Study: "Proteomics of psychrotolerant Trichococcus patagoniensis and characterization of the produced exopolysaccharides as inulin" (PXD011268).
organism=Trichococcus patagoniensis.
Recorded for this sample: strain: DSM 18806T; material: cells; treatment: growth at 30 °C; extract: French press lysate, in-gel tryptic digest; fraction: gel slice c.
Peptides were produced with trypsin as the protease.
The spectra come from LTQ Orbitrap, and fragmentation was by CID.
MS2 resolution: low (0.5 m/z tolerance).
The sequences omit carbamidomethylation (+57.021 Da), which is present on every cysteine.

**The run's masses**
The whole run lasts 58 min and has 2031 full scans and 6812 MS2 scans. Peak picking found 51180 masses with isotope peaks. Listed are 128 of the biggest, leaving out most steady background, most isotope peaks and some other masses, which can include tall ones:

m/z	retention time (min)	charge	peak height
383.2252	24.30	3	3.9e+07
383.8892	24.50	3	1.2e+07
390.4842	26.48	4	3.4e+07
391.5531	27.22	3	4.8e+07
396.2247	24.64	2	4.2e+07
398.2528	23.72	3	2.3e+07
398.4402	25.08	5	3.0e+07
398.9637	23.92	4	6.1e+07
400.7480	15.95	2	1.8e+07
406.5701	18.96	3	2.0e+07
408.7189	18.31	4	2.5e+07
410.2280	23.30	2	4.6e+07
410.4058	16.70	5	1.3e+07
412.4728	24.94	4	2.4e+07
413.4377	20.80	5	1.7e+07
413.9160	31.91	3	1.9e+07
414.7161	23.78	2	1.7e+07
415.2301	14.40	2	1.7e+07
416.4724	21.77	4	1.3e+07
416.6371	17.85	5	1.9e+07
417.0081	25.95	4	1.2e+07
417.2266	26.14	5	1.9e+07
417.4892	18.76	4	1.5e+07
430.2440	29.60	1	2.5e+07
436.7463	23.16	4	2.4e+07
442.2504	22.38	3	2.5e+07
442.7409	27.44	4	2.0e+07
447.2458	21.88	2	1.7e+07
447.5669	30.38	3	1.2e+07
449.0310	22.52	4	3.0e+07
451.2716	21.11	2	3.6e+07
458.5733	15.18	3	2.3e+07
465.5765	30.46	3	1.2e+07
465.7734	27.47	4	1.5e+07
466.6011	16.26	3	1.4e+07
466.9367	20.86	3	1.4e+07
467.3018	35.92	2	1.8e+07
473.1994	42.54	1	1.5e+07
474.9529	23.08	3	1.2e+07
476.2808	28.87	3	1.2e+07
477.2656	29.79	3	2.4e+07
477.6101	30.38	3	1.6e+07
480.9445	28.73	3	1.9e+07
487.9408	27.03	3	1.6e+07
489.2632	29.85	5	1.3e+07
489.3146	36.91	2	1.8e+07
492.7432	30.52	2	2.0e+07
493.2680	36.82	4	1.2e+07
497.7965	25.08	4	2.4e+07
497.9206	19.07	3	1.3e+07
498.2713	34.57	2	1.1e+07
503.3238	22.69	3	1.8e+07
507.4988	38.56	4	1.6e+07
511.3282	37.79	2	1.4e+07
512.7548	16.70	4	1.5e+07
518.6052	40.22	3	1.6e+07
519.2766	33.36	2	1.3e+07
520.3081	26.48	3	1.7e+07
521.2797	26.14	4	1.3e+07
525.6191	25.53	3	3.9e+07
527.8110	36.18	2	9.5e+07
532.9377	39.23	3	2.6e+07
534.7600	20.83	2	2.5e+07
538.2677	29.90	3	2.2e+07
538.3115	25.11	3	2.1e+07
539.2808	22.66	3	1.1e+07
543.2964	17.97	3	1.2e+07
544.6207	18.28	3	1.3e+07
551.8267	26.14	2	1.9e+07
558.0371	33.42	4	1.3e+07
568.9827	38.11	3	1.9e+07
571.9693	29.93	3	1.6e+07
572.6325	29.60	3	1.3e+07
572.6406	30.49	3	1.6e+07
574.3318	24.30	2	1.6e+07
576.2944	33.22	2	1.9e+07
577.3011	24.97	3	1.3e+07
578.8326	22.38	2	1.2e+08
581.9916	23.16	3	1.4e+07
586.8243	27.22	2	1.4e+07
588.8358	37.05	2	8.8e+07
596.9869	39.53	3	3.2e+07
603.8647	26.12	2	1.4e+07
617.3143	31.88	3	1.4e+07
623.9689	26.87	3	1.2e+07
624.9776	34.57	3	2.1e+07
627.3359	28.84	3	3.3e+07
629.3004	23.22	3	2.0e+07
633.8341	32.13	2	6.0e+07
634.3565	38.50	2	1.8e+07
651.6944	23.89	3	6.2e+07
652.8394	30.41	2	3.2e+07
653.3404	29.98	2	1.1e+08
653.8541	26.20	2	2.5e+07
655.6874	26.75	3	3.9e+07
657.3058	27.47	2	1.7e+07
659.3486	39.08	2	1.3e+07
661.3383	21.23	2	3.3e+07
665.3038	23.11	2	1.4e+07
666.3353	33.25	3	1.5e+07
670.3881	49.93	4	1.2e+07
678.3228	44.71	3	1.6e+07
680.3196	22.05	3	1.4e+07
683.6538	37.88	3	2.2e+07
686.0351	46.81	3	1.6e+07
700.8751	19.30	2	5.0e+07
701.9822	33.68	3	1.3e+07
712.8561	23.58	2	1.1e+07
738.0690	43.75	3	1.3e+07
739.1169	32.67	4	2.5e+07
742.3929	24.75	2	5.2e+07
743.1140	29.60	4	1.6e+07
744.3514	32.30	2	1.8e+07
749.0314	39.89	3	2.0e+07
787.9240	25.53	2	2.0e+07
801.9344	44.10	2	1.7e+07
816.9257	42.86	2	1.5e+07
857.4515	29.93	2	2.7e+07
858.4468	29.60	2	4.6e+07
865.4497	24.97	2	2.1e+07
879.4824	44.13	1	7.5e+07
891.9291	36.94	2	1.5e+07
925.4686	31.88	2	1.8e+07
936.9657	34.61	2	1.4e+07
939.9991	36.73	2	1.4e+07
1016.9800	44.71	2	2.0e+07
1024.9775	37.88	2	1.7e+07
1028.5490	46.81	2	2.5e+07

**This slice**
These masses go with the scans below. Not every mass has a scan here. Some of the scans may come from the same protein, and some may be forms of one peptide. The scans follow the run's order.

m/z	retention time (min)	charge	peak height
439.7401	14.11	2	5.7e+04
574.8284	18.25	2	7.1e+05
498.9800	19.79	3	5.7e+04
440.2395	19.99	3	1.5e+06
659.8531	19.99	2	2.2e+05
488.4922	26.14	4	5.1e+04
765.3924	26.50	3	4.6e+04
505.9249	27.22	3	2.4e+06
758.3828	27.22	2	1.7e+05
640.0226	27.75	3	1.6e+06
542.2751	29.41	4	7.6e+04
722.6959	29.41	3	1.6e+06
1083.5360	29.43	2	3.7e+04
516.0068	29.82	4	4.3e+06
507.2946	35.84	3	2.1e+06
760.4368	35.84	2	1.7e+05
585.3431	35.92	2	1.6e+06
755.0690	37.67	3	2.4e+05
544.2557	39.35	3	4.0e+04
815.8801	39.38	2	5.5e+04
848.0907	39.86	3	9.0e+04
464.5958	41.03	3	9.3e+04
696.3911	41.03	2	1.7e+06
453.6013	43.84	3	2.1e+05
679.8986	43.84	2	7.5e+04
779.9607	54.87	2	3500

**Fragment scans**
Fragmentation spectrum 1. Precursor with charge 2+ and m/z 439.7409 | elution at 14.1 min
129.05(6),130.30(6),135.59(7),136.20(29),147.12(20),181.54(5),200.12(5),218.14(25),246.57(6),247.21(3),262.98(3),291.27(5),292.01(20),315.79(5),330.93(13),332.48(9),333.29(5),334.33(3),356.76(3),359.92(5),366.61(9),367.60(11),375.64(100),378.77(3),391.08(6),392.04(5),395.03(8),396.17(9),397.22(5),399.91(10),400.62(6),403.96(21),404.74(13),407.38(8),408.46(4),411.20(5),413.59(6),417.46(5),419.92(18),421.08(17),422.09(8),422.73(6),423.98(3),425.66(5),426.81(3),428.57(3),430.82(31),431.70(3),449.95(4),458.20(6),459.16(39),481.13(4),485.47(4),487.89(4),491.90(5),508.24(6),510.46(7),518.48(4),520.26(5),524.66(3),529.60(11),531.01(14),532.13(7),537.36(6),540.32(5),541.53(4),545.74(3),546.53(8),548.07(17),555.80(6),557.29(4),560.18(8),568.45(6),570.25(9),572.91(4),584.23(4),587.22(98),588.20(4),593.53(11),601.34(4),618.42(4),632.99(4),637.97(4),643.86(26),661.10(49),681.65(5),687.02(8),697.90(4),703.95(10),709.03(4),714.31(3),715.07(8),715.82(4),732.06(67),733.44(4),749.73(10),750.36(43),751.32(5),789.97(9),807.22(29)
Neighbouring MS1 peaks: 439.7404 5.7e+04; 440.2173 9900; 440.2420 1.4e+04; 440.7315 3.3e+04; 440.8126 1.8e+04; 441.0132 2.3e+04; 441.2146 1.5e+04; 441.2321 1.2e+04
Top candidate: AGYQQLAK, 99%
Protein: Thymidylate kinase (tmk, A0A2T5IFW5)
Peak assignments: 147.12 = y1, 218.14 = y2, 292.01 = b3, 330.93 = y3, 375.64 = y6++, 419.92 = b4, 430.82 = parent-H2O++, 459.16 = y4, 531.01 = b5-NH3, 548.07 = b5, 570.25 = y5-NH3, 587.22 = y5, 588.20 = y5 13C, 661.10 = b6, 732.06 = b7, 750.36 = y6, 751.32 = y6 13C, 807.22 = y7

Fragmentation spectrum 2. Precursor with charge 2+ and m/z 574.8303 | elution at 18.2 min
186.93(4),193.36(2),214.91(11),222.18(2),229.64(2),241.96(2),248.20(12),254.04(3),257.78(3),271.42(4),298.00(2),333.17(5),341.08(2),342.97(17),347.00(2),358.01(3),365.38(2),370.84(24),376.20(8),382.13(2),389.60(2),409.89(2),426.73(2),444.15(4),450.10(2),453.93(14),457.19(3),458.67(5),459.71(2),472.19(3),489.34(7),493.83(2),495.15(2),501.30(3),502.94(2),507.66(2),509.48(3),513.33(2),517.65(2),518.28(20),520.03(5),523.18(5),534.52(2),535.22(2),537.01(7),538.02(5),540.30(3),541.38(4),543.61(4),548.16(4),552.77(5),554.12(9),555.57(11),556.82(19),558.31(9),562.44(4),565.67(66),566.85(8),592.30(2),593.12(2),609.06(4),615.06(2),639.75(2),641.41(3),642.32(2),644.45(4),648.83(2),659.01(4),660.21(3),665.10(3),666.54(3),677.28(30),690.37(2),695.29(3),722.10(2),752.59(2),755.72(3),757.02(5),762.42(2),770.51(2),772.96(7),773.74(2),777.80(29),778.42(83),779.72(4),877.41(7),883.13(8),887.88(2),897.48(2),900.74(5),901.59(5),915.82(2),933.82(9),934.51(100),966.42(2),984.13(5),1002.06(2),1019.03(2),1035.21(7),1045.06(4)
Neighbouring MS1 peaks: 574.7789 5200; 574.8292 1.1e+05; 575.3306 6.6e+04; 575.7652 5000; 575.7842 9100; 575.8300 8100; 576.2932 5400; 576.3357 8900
Top candidate: ITGVTTSIQTK, 99%
Protein: Ribose-5-phosphate isomerase A (rpiA, A0A2T5IMT2)
Peak assignments: 214.91 = b2, 248.20 = y2, 254.04 = b3-H2O, 342.97 = a4, 376.20 = y3, 489.34 = y4, 518.28 = y10++, 558.31 = y5-H2O, 565.67 = parent-H2O++, 677.28 = y6, 778.42 = y7, 877.41 = y8, 934.51 = y9

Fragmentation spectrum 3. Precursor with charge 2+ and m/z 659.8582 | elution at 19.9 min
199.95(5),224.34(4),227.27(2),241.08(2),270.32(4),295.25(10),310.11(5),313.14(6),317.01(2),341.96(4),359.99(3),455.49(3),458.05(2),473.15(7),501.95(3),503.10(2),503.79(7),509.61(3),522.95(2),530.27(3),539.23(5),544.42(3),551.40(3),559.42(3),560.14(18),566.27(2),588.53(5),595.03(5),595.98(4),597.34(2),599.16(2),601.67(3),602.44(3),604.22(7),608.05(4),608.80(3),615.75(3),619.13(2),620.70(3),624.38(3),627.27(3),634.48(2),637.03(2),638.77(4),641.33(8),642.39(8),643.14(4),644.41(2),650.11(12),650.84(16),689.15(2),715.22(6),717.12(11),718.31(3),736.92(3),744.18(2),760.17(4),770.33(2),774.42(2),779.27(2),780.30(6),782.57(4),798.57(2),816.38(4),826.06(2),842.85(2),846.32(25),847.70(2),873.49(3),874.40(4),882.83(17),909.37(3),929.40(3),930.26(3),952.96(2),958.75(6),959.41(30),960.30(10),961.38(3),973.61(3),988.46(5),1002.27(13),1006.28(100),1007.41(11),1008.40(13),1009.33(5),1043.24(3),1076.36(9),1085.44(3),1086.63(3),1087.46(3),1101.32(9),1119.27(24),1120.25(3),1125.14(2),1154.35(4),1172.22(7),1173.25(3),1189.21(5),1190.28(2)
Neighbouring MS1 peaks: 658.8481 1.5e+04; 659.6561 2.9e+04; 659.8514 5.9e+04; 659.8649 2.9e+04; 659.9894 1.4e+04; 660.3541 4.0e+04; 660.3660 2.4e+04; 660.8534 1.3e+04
Top candidate: SGSKIEITADVAK, 85%; AKLPEGFQTAEK, 5%
Another sequence also explains some of the peaks.
Protein: Ornithine carbamoyltransferase (C8U37_11383, A0A2T5IIQ2)
Peak assignments (top candidate): 199.95 = y2-H2O, 341.96 = b4-H2O, 359.99 = b4, 473.15 = b5, 604.22 = y6, 650.84 = parent-H2O++, 715.22 = b7, 717.12 = y7, 718.31 = y7 13C, 816.38 = b8, 846.32 = y8, 959.41 = y9, 960.30 = y9 13C, 1002.27 = b10, 1087.46 = y10, 1101.32 = b11

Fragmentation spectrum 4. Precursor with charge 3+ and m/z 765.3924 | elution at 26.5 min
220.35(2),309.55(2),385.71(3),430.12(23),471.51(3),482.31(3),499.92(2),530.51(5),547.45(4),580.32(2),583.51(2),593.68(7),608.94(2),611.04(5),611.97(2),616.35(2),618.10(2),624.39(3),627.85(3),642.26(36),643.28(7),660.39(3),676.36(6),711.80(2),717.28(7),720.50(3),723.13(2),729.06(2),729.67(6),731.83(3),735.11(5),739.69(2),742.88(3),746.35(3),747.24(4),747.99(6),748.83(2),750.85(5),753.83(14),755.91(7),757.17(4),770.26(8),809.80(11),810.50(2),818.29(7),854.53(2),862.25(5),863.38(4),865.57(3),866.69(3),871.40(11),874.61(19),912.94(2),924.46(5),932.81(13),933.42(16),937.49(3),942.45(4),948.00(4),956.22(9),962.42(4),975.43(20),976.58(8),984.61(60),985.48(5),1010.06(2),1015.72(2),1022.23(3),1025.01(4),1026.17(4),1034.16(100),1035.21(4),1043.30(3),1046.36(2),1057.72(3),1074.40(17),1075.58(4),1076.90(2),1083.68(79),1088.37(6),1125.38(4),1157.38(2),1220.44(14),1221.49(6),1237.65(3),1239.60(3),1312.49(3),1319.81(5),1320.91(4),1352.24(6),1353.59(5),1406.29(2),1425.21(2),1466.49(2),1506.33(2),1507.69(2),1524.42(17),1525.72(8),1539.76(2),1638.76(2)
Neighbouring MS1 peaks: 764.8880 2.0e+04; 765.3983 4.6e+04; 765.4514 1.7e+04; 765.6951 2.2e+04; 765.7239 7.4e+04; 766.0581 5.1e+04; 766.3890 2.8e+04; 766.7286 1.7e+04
Top candidate: KVVGYEGEIVYDATKPDGTPR, 99%
Protein: GDP-L-fucose synthase (fcl, A0A2T5IQ35)
Peak assignments: 430.12 = y4, 642.26 = y6, 643.28 = y6 13C, 660.39 = y12++, 676.36 = b6, 753.83 = b14-H2O++, 770.26 = y7, 809.80 = y15++, 862.25 = b8, 863.38 = b8 13C, 871.40 = y8, 874.61 = y16++, 933.42 = b17++, 942.45 = y9, 956.22 = y17++, 975.43 = b9, 976.58 = b9 13C, 984.61 = y18++, 1034.16 = y19++, 1074.40 = b10 or y20-H2O++, 1083.68 = y20++, 1220.44 = y11, 1221.49 = y11 13C, 1237.65 = b11

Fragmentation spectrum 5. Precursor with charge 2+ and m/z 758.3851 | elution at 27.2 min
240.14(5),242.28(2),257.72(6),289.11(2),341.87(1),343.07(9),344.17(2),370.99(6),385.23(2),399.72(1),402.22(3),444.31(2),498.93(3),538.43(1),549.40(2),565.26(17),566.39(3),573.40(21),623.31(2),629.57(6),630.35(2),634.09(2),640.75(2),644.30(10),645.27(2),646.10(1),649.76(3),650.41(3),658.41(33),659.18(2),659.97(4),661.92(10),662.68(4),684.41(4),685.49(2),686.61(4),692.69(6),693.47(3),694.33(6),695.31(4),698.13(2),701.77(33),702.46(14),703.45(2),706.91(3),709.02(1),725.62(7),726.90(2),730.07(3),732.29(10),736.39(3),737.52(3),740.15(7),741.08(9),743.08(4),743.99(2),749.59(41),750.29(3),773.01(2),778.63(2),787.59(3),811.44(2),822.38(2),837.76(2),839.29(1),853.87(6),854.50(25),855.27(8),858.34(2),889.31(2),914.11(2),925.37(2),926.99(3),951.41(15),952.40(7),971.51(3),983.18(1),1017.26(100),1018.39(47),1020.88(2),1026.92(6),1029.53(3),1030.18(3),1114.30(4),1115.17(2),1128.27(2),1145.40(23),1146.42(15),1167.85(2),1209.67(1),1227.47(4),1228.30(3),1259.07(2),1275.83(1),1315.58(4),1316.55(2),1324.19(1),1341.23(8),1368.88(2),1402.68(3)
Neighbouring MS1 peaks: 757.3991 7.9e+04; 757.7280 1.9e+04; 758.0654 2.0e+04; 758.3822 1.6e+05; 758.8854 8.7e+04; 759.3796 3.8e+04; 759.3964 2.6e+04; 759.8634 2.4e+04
Top candidate: ISGLKYCEYLNR, 99%
Protein: GDP-L-fucose synthase (fcl, A0A2T5IQ35)
Peak assignments: 240.14 = b3-H2O, 289.11 = y2, 343.07 = a4, 370.99 = b4, 402.22 = y3, 565.26 = y4, 566.39 = y4 13C, 573.40 = y8++, 644.30 = b6-H2O, 658.41 = y10++, 694.33 = y5, 701.77 = y11++, 749.59 = parent-H2O++, 822.38 = b7, 854.50 = y6, 951.41 = b8, 952.40 = b8 13C, 1017.26 = y7, 1018.39 = y7 13C, 1114.30 = b9, 1115.17 = b9 13C, 1145.40 = y8, 1146.42 = y8 13C, 1227.47 = b10, 1228.30 = b10 13C, 1315.58 = y10, 1316.55 = y10 13C, 1402.68 = y11

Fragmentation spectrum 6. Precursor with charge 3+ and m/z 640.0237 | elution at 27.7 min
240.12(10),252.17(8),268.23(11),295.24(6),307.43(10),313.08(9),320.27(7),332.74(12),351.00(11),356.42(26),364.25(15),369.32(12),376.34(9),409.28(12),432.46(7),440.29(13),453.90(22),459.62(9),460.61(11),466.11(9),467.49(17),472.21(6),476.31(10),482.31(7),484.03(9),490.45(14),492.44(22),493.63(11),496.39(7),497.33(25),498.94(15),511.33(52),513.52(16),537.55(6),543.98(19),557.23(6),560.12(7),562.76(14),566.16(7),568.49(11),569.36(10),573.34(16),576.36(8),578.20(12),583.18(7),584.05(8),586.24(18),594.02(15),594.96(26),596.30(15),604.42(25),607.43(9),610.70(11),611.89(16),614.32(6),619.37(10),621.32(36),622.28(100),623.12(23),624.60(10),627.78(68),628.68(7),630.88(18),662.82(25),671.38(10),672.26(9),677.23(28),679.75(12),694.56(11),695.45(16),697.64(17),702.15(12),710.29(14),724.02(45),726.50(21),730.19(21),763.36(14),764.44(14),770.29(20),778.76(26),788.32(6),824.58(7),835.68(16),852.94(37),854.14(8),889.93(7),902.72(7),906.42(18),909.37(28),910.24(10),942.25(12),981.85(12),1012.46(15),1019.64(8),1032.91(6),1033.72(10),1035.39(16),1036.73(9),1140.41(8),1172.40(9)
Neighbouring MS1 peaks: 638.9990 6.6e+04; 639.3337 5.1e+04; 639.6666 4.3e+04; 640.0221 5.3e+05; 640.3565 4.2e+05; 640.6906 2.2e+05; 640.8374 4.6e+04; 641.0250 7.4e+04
Top candidate: VNEEGLKITGVTTSIQTK, 99%
Protein: Ribose-5-phosphate isomerase A (rpiA, A0A2T5IMT2)
Peak assignments: 576.36 = y5, 614.32 = a6, 621.32 = b12++, 677.23 = y6, 695.45 = y13++, 724.02 = y14++, 770.29 = b7, 788.32 = y15++, 852.94 = y16++, 1035.39 = y10, 1140.41 = b11

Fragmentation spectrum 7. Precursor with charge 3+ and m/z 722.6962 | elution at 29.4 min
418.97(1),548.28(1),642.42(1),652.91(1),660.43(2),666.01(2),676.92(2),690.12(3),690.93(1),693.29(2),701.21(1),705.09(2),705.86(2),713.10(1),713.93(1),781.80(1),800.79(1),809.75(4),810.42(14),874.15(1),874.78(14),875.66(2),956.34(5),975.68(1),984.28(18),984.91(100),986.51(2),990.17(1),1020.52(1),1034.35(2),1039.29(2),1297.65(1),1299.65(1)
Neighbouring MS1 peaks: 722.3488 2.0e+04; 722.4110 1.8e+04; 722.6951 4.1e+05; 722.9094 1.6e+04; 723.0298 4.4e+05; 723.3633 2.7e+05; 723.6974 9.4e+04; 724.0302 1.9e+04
Against scan 4, the neutral mass is about 128.09 Da lighter. Recurring here: scan 4's y15++, y16++, y17++, y18++ and y19++.
Top candidate: VVGYEGEIVYDATKPDGTPR, 90%
Protein: GDP-L-fucose synthase (fcl, A0A2T5IQ35)
Peak assignments: 809.75 = y15++, 874.78 = y16++, 956.34 = y17++, 984.91 = y18++, 1034.35 = y19++

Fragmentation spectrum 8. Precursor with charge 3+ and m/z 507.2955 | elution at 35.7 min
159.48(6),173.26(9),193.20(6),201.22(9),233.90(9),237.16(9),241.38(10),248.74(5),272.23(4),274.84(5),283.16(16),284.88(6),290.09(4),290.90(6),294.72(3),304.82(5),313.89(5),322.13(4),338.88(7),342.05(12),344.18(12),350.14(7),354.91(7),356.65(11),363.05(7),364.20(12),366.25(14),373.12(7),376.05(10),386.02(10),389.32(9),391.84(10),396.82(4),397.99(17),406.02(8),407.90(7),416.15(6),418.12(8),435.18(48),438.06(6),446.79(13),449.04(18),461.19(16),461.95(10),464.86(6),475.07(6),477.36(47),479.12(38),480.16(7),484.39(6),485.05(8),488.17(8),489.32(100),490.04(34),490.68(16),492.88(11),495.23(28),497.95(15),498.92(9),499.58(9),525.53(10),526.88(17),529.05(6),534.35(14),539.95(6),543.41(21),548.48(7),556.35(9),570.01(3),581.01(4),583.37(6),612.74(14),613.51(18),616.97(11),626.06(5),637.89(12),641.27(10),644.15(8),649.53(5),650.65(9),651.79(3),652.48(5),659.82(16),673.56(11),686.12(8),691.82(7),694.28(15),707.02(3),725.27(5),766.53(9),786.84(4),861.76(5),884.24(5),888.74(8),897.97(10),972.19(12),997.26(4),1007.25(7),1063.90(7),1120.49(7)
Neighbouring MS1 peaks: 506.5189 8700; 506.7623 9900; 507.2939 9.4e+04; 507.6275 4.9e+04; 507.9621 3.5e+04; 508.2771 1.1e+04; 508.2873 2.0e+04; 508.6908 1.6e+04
Top candidate: KLLLLGSSCIYPR, 95%
Protein: GDP-L-fucose synthase (fcl, A0A2T5IQ35)
Peak assignments: 272.23 = y2, 397.99 = b8-H2O++ or y6++, 418.12 = y3-NH3, 435.18 = y3, 526.88 = y9++, 534.35 = b10-H2O++, 543.41 = b10++, 548.48 = y4, 583.37 = y10++, 673.56 = b12++

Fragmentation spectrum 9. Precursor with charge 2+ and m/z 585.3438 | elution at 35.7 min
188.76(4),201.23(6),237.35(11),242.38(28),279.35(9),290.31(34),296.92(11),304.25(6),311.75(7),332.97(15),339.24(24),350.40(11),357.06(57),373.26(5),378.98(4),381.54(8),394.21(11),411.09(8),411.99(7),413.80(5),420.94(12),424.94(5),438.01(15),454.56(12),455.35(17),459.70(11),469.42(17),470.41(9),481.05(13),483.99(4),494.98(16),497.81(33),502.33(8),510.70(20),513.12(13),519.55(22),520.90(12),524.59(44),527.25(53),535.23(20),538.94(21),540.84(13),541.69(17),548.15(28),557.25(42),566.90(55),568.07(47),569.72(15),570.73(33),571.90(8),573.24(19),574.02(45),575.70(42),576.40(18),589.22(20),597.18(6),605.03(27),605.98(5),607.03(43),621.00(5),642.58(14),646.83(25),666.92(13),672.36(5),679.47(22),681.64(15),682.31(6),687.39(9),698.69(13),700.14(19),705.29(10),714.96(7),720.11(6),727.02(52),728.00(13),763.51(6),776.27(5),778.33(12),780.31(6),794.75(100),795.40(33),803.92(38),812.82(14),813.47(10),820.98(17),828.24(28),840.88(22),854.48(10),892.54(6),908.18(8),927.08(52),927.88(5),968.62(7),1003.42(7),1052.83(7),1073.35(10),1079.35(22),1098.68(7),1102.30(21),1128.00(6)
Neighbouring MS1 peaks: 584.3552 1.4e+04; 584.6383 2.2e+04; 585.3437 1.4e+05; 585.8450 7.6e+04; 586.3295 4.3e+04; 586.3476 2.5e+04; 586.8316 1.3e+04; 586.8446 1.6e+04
Top candidate: ELAESLGIPLK, 90%
Protein: Ribose-5-phosphate isomerase A (rpiA, A0A2T5IMT2)
Peak assignments: 357.06 = y3, 424.94 = b4-H2O, 527.25 = y5, 576.40 = parent-H2O++, 700.14 = b7, 727.02 = y7, 728.00 = y7 13C, 927.08 = y9

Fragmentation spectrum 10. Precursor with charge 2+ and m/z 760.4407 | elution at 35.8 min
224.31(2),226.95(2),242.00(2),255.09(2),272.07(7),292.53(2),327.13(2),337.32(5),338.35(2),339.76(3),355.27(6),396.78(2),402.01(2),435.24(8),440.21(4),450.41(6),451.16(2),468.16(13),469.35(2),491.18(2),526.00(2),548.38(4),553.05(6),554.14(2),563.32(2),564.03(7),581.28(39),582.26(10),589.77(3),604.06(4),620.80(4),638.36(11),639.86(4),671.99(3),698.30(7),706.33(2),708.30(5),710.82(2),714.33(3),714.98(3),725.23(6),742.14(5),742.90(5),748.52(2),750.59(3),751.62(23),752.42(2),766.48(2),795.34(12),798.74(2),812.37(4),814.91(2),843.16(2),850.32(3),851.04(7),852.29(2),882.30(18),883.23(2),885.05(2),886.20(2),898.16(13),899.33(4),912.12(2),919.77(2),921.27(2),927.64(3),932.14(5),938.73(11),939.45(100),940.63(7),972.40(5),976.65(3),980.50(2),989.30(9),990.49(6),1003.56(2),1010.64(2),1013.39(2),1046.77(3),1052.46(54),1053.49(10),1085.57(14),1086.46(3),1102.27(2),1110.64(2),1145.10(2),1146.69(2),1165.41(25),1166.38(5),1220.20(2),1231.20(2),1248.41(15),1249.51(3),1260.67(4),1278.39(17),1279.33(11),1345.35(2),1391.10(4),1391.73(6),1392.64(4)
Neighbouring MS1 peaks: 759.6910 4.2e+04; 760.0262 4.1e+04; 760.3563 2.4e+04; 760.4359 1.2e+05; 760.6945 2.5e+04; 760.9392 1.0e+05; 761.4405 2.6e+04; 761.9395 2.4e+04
Same neutral mass as scan 8, in a different charge state and at about the same time. Recurring here: that scan's y2, y3 and y4.
Top candidate: KLLLLGSSCIYPR, 99%
Protein: GDP-L-fucose synthase (fcl, A0A2T5IQ35)
Peak assignments: 255.09 = y2-NH3, 272.07 = y2, 355.27 = b3, 435.24 = y3, 440.21 = a4, 468.16 = b4, 469.35 = b4 13C, 548.38 = y4, 563.32 = b5-H2O, 581.28 = b5, 582.26 = b5 13C, 638.36 = b6, 639.86 = y11++, 751.62 = parent-H2O++, 795.34 = y6, 812.37 = b8, 882.30 = y7, 883.23 = y7 13C, 939.45 = y8, 940.63 = y8 13C, 972.40 = b9, 1052.46 = y9, 1053.49 = y9 13C, 1085.57 = b10, 1086.46 = b10 13C, 1165.41 = y10, 1166.38 = y10 13C, 1248.41 = b11, 1249.51 = b11 13C, 1260.67 = y11-H2O, 1278.39 = y11, 1279.33 = y11 13C, 1391.73 = y12, 1392.64 = y12 13C

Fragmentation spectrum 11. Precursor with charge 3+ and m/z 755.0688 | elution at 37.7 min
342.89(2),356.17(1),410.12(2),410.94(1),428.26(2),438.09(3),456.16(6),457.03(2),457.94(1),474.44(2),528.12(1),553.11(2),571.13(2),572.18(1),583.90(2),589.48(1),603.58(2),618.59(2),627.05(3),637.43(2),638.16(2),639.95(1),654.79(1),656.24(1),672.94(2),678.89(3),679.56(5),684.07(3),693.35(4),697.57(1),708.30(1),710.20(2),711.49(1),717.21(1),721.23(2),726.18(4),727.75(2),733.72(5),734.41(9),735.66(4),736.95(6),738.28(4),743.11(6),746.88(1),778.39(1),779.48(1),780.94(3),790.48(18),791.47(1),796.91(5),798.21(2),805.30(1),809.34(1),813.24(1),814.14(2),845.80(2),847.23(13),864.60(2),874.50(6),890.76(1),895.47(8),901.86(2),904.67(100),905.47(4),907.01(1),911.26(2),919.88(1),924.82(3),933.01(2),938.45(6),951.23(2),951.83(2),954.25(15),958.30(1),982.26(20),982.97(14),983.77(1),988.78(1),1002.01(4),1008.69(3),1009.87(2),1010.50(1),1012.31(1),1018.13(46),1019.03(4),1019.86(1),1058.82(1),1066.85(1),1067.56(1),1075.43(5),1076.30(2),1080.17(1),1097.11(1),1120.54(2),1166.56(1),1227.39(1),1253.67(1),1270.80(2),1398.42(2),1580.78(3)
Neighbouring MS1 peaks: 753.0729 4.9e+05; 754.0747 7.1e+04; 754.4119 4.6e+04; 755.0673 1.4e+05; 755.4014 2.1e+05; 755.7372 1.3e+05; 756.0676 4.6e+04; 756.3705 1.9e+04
Top candidate: LDAGVDILNVSGGKDTAYIVSR, 99%
Protein: Uncharacterized protein (C8U37_1063, A0A2T5IM29)
Peak assignments: 428.26 = a5, 474.44 = y4, 571.13 = b6, 583.90 = y11++, 790.48 = y15++, 847.23 = y16++, 904.67 = y17++, 954.25 = y18++, 982.26 = y19++, 1018.13 = y20++

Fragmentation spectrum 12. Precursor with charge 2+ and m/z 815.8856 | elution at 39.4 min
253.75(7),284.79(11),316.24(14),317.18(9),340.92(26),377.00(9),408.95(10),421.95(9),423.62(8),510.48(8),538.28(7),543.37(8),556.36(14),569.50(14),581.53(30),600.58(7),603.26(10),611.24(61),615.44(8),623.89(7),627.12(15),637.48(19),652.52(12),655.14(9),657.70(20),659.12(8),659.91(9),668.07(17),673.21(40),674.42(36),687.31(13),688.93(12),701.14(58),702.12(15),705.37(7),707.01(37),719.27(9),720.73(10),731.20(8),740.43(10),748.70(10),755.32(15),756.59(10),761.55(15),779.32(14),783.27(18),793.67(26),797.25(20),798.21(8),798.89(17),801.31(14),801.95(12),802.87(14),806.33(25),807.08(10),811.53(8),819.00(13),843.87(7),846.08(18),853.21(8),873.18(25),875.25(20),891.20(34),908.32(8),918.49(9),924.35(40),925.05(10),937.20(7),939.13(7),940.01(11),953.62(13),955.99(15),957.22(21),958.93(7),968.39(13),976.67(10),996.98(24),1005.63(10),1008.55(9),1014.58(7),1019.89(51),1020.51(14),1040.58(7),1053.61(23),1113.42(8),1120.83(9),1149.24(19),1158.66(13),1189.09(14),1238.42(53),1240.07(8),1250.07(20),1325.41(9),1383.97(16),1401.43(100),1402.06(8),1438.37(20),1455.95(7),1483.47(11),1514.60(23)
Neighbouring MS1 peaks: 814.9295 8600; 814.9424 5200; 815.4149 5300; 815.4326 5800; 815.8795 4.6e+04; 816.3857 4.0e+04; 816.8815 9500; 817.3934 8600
Top candidate: TQYGQEIAETFGMR, 99%
Protein: Ornithine carbamoyltransferase (C8U37_11383, A0A2T5IIQ2)
Peak assignments: 611.24 = y5, 701.14 = y12++, 707.01 = b6, 740.43 = y6, 873.18 = b8-H2O, 891.20 = b8, 924.35 = y8, 1020.51 = b9, 1238.42 = y11, 1325.41 = b12, 1401.43 = y12

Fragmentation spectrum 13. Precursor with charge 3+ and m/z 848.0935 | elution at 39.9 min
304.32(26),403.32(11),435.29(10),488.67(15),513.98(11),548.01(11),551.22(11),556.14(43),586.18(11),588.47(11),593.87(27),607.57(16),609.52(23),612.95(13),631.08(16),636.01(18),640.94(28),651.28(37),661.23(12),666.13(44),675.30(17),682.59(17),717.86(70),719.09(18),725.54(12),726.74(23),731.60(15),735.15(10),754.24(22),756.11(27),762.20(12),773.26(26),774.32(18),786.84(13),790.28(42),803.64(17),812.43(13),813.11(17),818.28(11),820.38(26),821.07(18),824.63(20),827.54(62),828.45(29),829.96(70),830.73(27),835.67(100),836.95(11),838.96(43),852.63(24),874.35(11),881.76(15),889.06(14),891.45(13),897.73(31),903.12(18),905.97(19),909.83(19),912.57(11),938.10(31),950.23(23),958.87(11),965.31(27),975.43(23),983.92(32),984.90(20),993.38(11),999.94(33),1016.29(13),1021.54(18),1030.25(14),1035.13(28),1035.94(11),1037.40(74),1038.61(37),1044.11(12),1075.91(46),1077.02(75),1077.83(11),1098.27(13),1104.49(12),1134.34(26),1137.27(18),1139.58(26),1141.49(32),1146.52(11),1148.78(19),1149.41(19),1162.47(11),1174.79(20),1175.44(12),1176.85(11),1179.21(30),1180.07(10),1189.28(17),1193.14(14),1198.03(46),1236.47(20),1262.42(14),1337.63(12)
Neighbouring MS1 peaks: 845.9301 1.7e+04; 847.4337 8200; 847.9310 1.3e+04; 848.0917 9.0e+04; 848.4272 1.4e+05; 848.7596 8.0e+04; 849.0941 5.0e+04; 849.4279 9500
Top candidate: AAEYIKDGMTVGLGTGSTAYYFVK, 90%
Protein: Ribose-5-phosphate isomerase A (rpiA, A0A2T5IMT2)
Peak assignments: 548.01 = b5, 556.14 = y4, 666.13 = b13-H2O++ or y19+++, 675.30 = b13++, 731.60 = y14++, 754.24 = b15++, 790.28 = y6, 891.45 = y7, 912.57 = b19++, 1035.13 = y9, 1035.94 = y9 13C, 1075.91 = b21++, 1148.78 = b22++, 1179.21 = b11, 1180.07 = b11 13C, 1236.47 = b12

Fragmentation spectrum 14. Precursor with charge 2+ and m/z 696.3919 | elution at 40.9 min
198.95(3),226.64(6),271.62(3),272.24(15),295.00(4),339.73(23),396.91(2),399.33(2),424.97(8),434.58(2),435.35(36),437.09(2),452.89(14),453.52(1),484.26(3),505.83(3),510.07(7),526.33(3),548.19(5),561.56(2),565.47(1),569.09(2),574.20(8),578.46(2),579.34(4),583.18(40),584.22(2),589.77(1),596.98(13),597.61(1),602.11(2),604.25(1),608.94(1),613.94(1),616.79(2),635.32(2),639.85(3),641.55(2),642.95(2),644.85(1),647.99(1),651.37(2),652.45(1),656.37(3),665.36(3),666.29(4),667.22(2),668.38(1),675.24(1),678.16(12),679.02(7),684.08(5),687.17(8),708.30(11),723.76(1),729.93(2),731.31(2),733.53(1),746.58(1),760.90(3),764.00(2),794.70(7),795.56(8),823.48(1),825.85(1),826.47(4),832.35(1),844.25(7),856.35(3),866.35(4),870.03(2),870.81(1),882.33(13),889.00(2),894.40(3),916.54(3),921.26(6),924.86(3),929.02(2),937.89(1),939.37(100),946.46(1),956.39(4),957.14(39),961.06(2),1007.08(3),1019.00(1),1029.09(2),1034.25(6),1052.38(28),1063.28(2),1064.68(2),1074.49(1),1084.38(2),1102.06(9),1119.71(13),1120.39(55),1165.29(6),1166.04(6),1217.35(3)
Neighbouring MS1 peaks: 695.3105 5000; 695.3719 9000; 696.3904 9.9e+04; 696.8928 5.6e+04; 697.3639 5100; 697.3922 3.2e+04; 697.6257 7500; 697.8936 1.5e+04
Against scan 8, this peptide measures about 128.10 Da lighter. Shared peaks include scan 8's y2, y4 and y10++.
Top candidate: LLLLGSSCIYPR, 99%
Protein: GDP-L-fucose synthase (fcl, A0A2T5IQ35)
Peak assignments: 198.95 = a2, 272.24 = y2, 435.35 = y3 or b4-H2O, 510.07 = b5, 548.19 = y4, 574.20 = y10-H2O++, 579.34 = b6-H2O, 583.18 = y10++, 639.85 = y11++, 656.37 = a7, 666.29 = b7-H2O, 667.22 = b7-H2O 13C, 708.30 = y5, 795.56 = y6, 826.47 = b8-H2O, 844.25 = b8, 882.33 = y7, 921.26 = y8-H2O, 939.37 = y8, 1052.38 = y9, 1120.39 = b10

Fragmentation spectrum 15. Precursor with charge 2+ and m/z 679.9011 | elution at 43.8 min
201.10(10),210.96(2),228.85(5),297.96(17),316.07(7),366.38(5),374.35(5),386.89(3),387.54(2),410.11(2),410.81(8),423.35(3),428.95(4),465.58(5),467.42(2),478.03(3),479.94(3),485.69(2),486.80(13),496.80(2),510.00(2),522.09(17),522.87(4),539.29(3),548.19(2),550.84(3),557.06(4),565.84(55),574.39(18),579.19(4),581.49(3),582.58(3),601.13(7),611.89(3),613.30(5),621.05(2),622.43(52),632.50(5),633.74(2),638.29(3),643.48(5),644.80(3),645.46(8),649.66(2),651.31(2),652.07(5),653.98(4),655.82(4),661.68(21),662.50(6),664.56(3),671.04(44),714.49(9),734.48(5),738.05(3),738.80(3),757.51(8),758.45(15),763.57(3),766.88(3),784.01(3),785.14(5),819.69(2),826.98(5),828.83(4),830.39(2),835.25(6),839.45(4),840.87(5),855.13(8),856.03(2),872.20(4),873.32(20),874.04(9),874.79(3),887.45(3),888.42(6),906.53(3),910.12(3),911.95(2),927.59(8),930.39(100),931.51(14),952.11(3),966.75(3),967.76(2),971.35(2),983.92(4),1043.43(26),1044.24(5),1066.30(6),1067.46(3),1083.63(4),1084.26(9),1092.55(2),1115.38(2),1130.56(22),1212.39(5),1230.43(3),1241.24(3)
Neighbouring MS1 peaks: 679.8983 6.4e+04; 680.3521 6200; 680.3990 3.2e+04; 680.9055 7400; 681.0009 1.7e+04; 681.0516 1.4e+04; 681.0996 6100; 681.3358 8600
Top candidate: DLSIGDLASLVKK, 99%
Protein: GDP-L-fucose synthase (fcl, A0A2T5IQ35)
Peak assignments: 201.10 = a2, 210.96 = b2-H2O, 297.96 = b3-H2O, 316.07 = b3, 374.35 = y3, 522.09 = y10++, 565.84 = y11++, 574.39 = y5, 601.13 = b6, 622.43 = y12++, 645.46 = y6, 671.04 = parent-H2O++, 714.49 = b7, 758.45 = y7, 872.20 = b9, 873.32 = y8, 930.39 = y9, 931.51 = y9 13C, 1043.43 = y10, 1044.24 = y10 13C, 1084.26 = b11, 1130.56 = y11

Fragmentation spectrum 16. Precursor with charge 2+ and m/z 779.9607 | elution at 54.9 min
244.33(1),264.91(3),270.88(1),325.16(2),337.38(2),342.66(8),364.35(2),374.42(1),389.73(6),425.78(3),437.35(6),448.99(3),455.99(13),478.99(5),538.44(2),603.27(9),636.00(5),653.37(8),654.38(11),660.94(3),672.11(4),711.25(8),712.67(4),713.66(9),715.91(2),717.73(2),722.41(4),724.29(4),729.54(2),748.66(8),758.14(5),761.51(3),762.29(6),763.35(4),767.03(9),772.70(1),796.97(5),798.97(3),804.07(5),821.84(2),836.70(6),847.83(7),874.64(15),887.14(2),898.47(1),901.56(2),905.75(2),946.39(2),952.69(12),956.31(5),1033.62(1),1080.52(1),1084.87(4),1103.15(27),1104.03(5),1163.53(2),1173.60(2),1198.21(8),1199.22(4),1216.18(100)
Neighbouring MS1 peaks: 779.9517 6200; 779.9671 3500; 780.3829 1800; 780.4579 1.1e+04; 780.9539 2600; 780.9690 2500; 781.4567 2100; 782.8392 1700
Top candidate: AIMAATLGNLFIPKV, 90%
Protein: Ornithine carbamoyltransferase (C8U37_11383, A0A2T5IIQ2)
Peak assignments: 455.99 = y4, 603.27 = y5, 672.11 = b7, 711.25 = b8-H2O, 956.31 = b10, 1103.15 = b11, 1104.03 = b11 13C, 1198.21 = b12-H2O, 1199.22 = b12-H2O 13C, 1216.18 = b12

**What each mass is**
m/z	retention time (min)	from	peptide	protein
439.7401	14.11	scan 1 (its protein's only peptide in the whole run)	AGYQQLAK	tmk (rests on one peptide)
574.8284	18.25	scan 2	ITGVTTSIQTK	rpiA
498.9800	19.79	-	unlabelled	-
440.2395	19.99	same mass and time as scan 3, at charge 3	SGSKIEITADVAK	Ornithine carbamoyltransferase (A0A2T5IIQ2)
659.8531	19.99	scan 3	SGSKIEITADVAK	Ornithine carbamoyltransferase (A0A2T5IIQ2)
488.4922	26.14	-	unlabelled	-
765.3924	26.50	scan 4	KVVGYEGEIVYDATKPDGTPR	fcl
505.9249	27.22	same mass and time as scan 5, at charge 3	ISGLKYCEYLNR	fcl
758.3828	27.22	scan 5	ISGLKYCEYLNR	fcl
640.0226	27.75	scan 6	VNEEGLKITGVTTSIQTK	rpiA
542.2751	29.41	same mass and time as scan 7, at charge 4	VVGYEGEIVYDATKPDGTPR	fcl
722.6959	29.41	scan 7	VVGYEGEIVYDATKPDGTPR	fcl
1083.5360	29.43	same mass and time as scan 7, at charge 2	VVGYEGEIVYDATKPDGTPR	fcl
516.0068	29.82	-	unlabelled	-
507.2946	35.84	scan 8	KLLLLGSSCIYPR	fcl
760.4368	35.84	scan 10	KLLLLGSSCIYPR	fcl
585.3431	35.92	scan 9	ELAESLGIPLK	rpiA
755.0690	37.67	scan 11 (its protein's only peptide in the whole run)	LDAGVDILNVSGGKDTAYIVSR	Uncharacterized protein (A0A2T5IM29) (rests on one peptide)
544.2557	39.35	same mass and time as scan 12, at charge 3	TQYGQEIAETFGMR	Ornithine carbamoyltransferase (A0A2T5IIQ2)
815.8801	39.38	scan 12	TQYGQEIAETFGMR	Ornithine carbamoyltransferase (A0A2T5IIQ2)
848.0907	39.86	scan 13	AAEYIKDGMTVGLGTGSTAYYFVK	rpiA
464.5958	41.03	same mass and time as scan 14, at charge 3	LLLLGSSCIYPR	fcl
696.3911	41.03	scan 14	LLLLGSSCIYPR	fcl
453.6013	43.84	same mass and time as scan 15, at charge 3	DLSIGDLASLVKK	fcl
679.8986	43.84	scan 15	DLSIGDLASLVKK	fcl
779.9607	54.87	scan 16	AIMAATLGNLFIPKV	Ornithine carbamoyltransferase (A0A2T5IIQ2)

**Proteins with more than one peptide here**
- Scans 2, 6, 9 and 13: 4 peptides of Ribose-5-phosphate isomerase A (rpiA, A0A2T5IMT2). These scans cover residues 11-34 and 40-68 of its 225 residues.
- Scans 3, 12 and 16: 3 peptides of Ornithine carbamoyltransferase (C8U37_11383, A0A2T5IIQ2). These scans cover residues 219-231, 292-305 and 334-348 of its 348 residues.
- Scans 4, 5, 7, 8, 10, 14 and 15: 6 peptides of GDP-L-fucose synthase (fcl, A0A2T5IQ35). These scans cover residues 102-114, 142-153 and 242-274 of its 313 residues.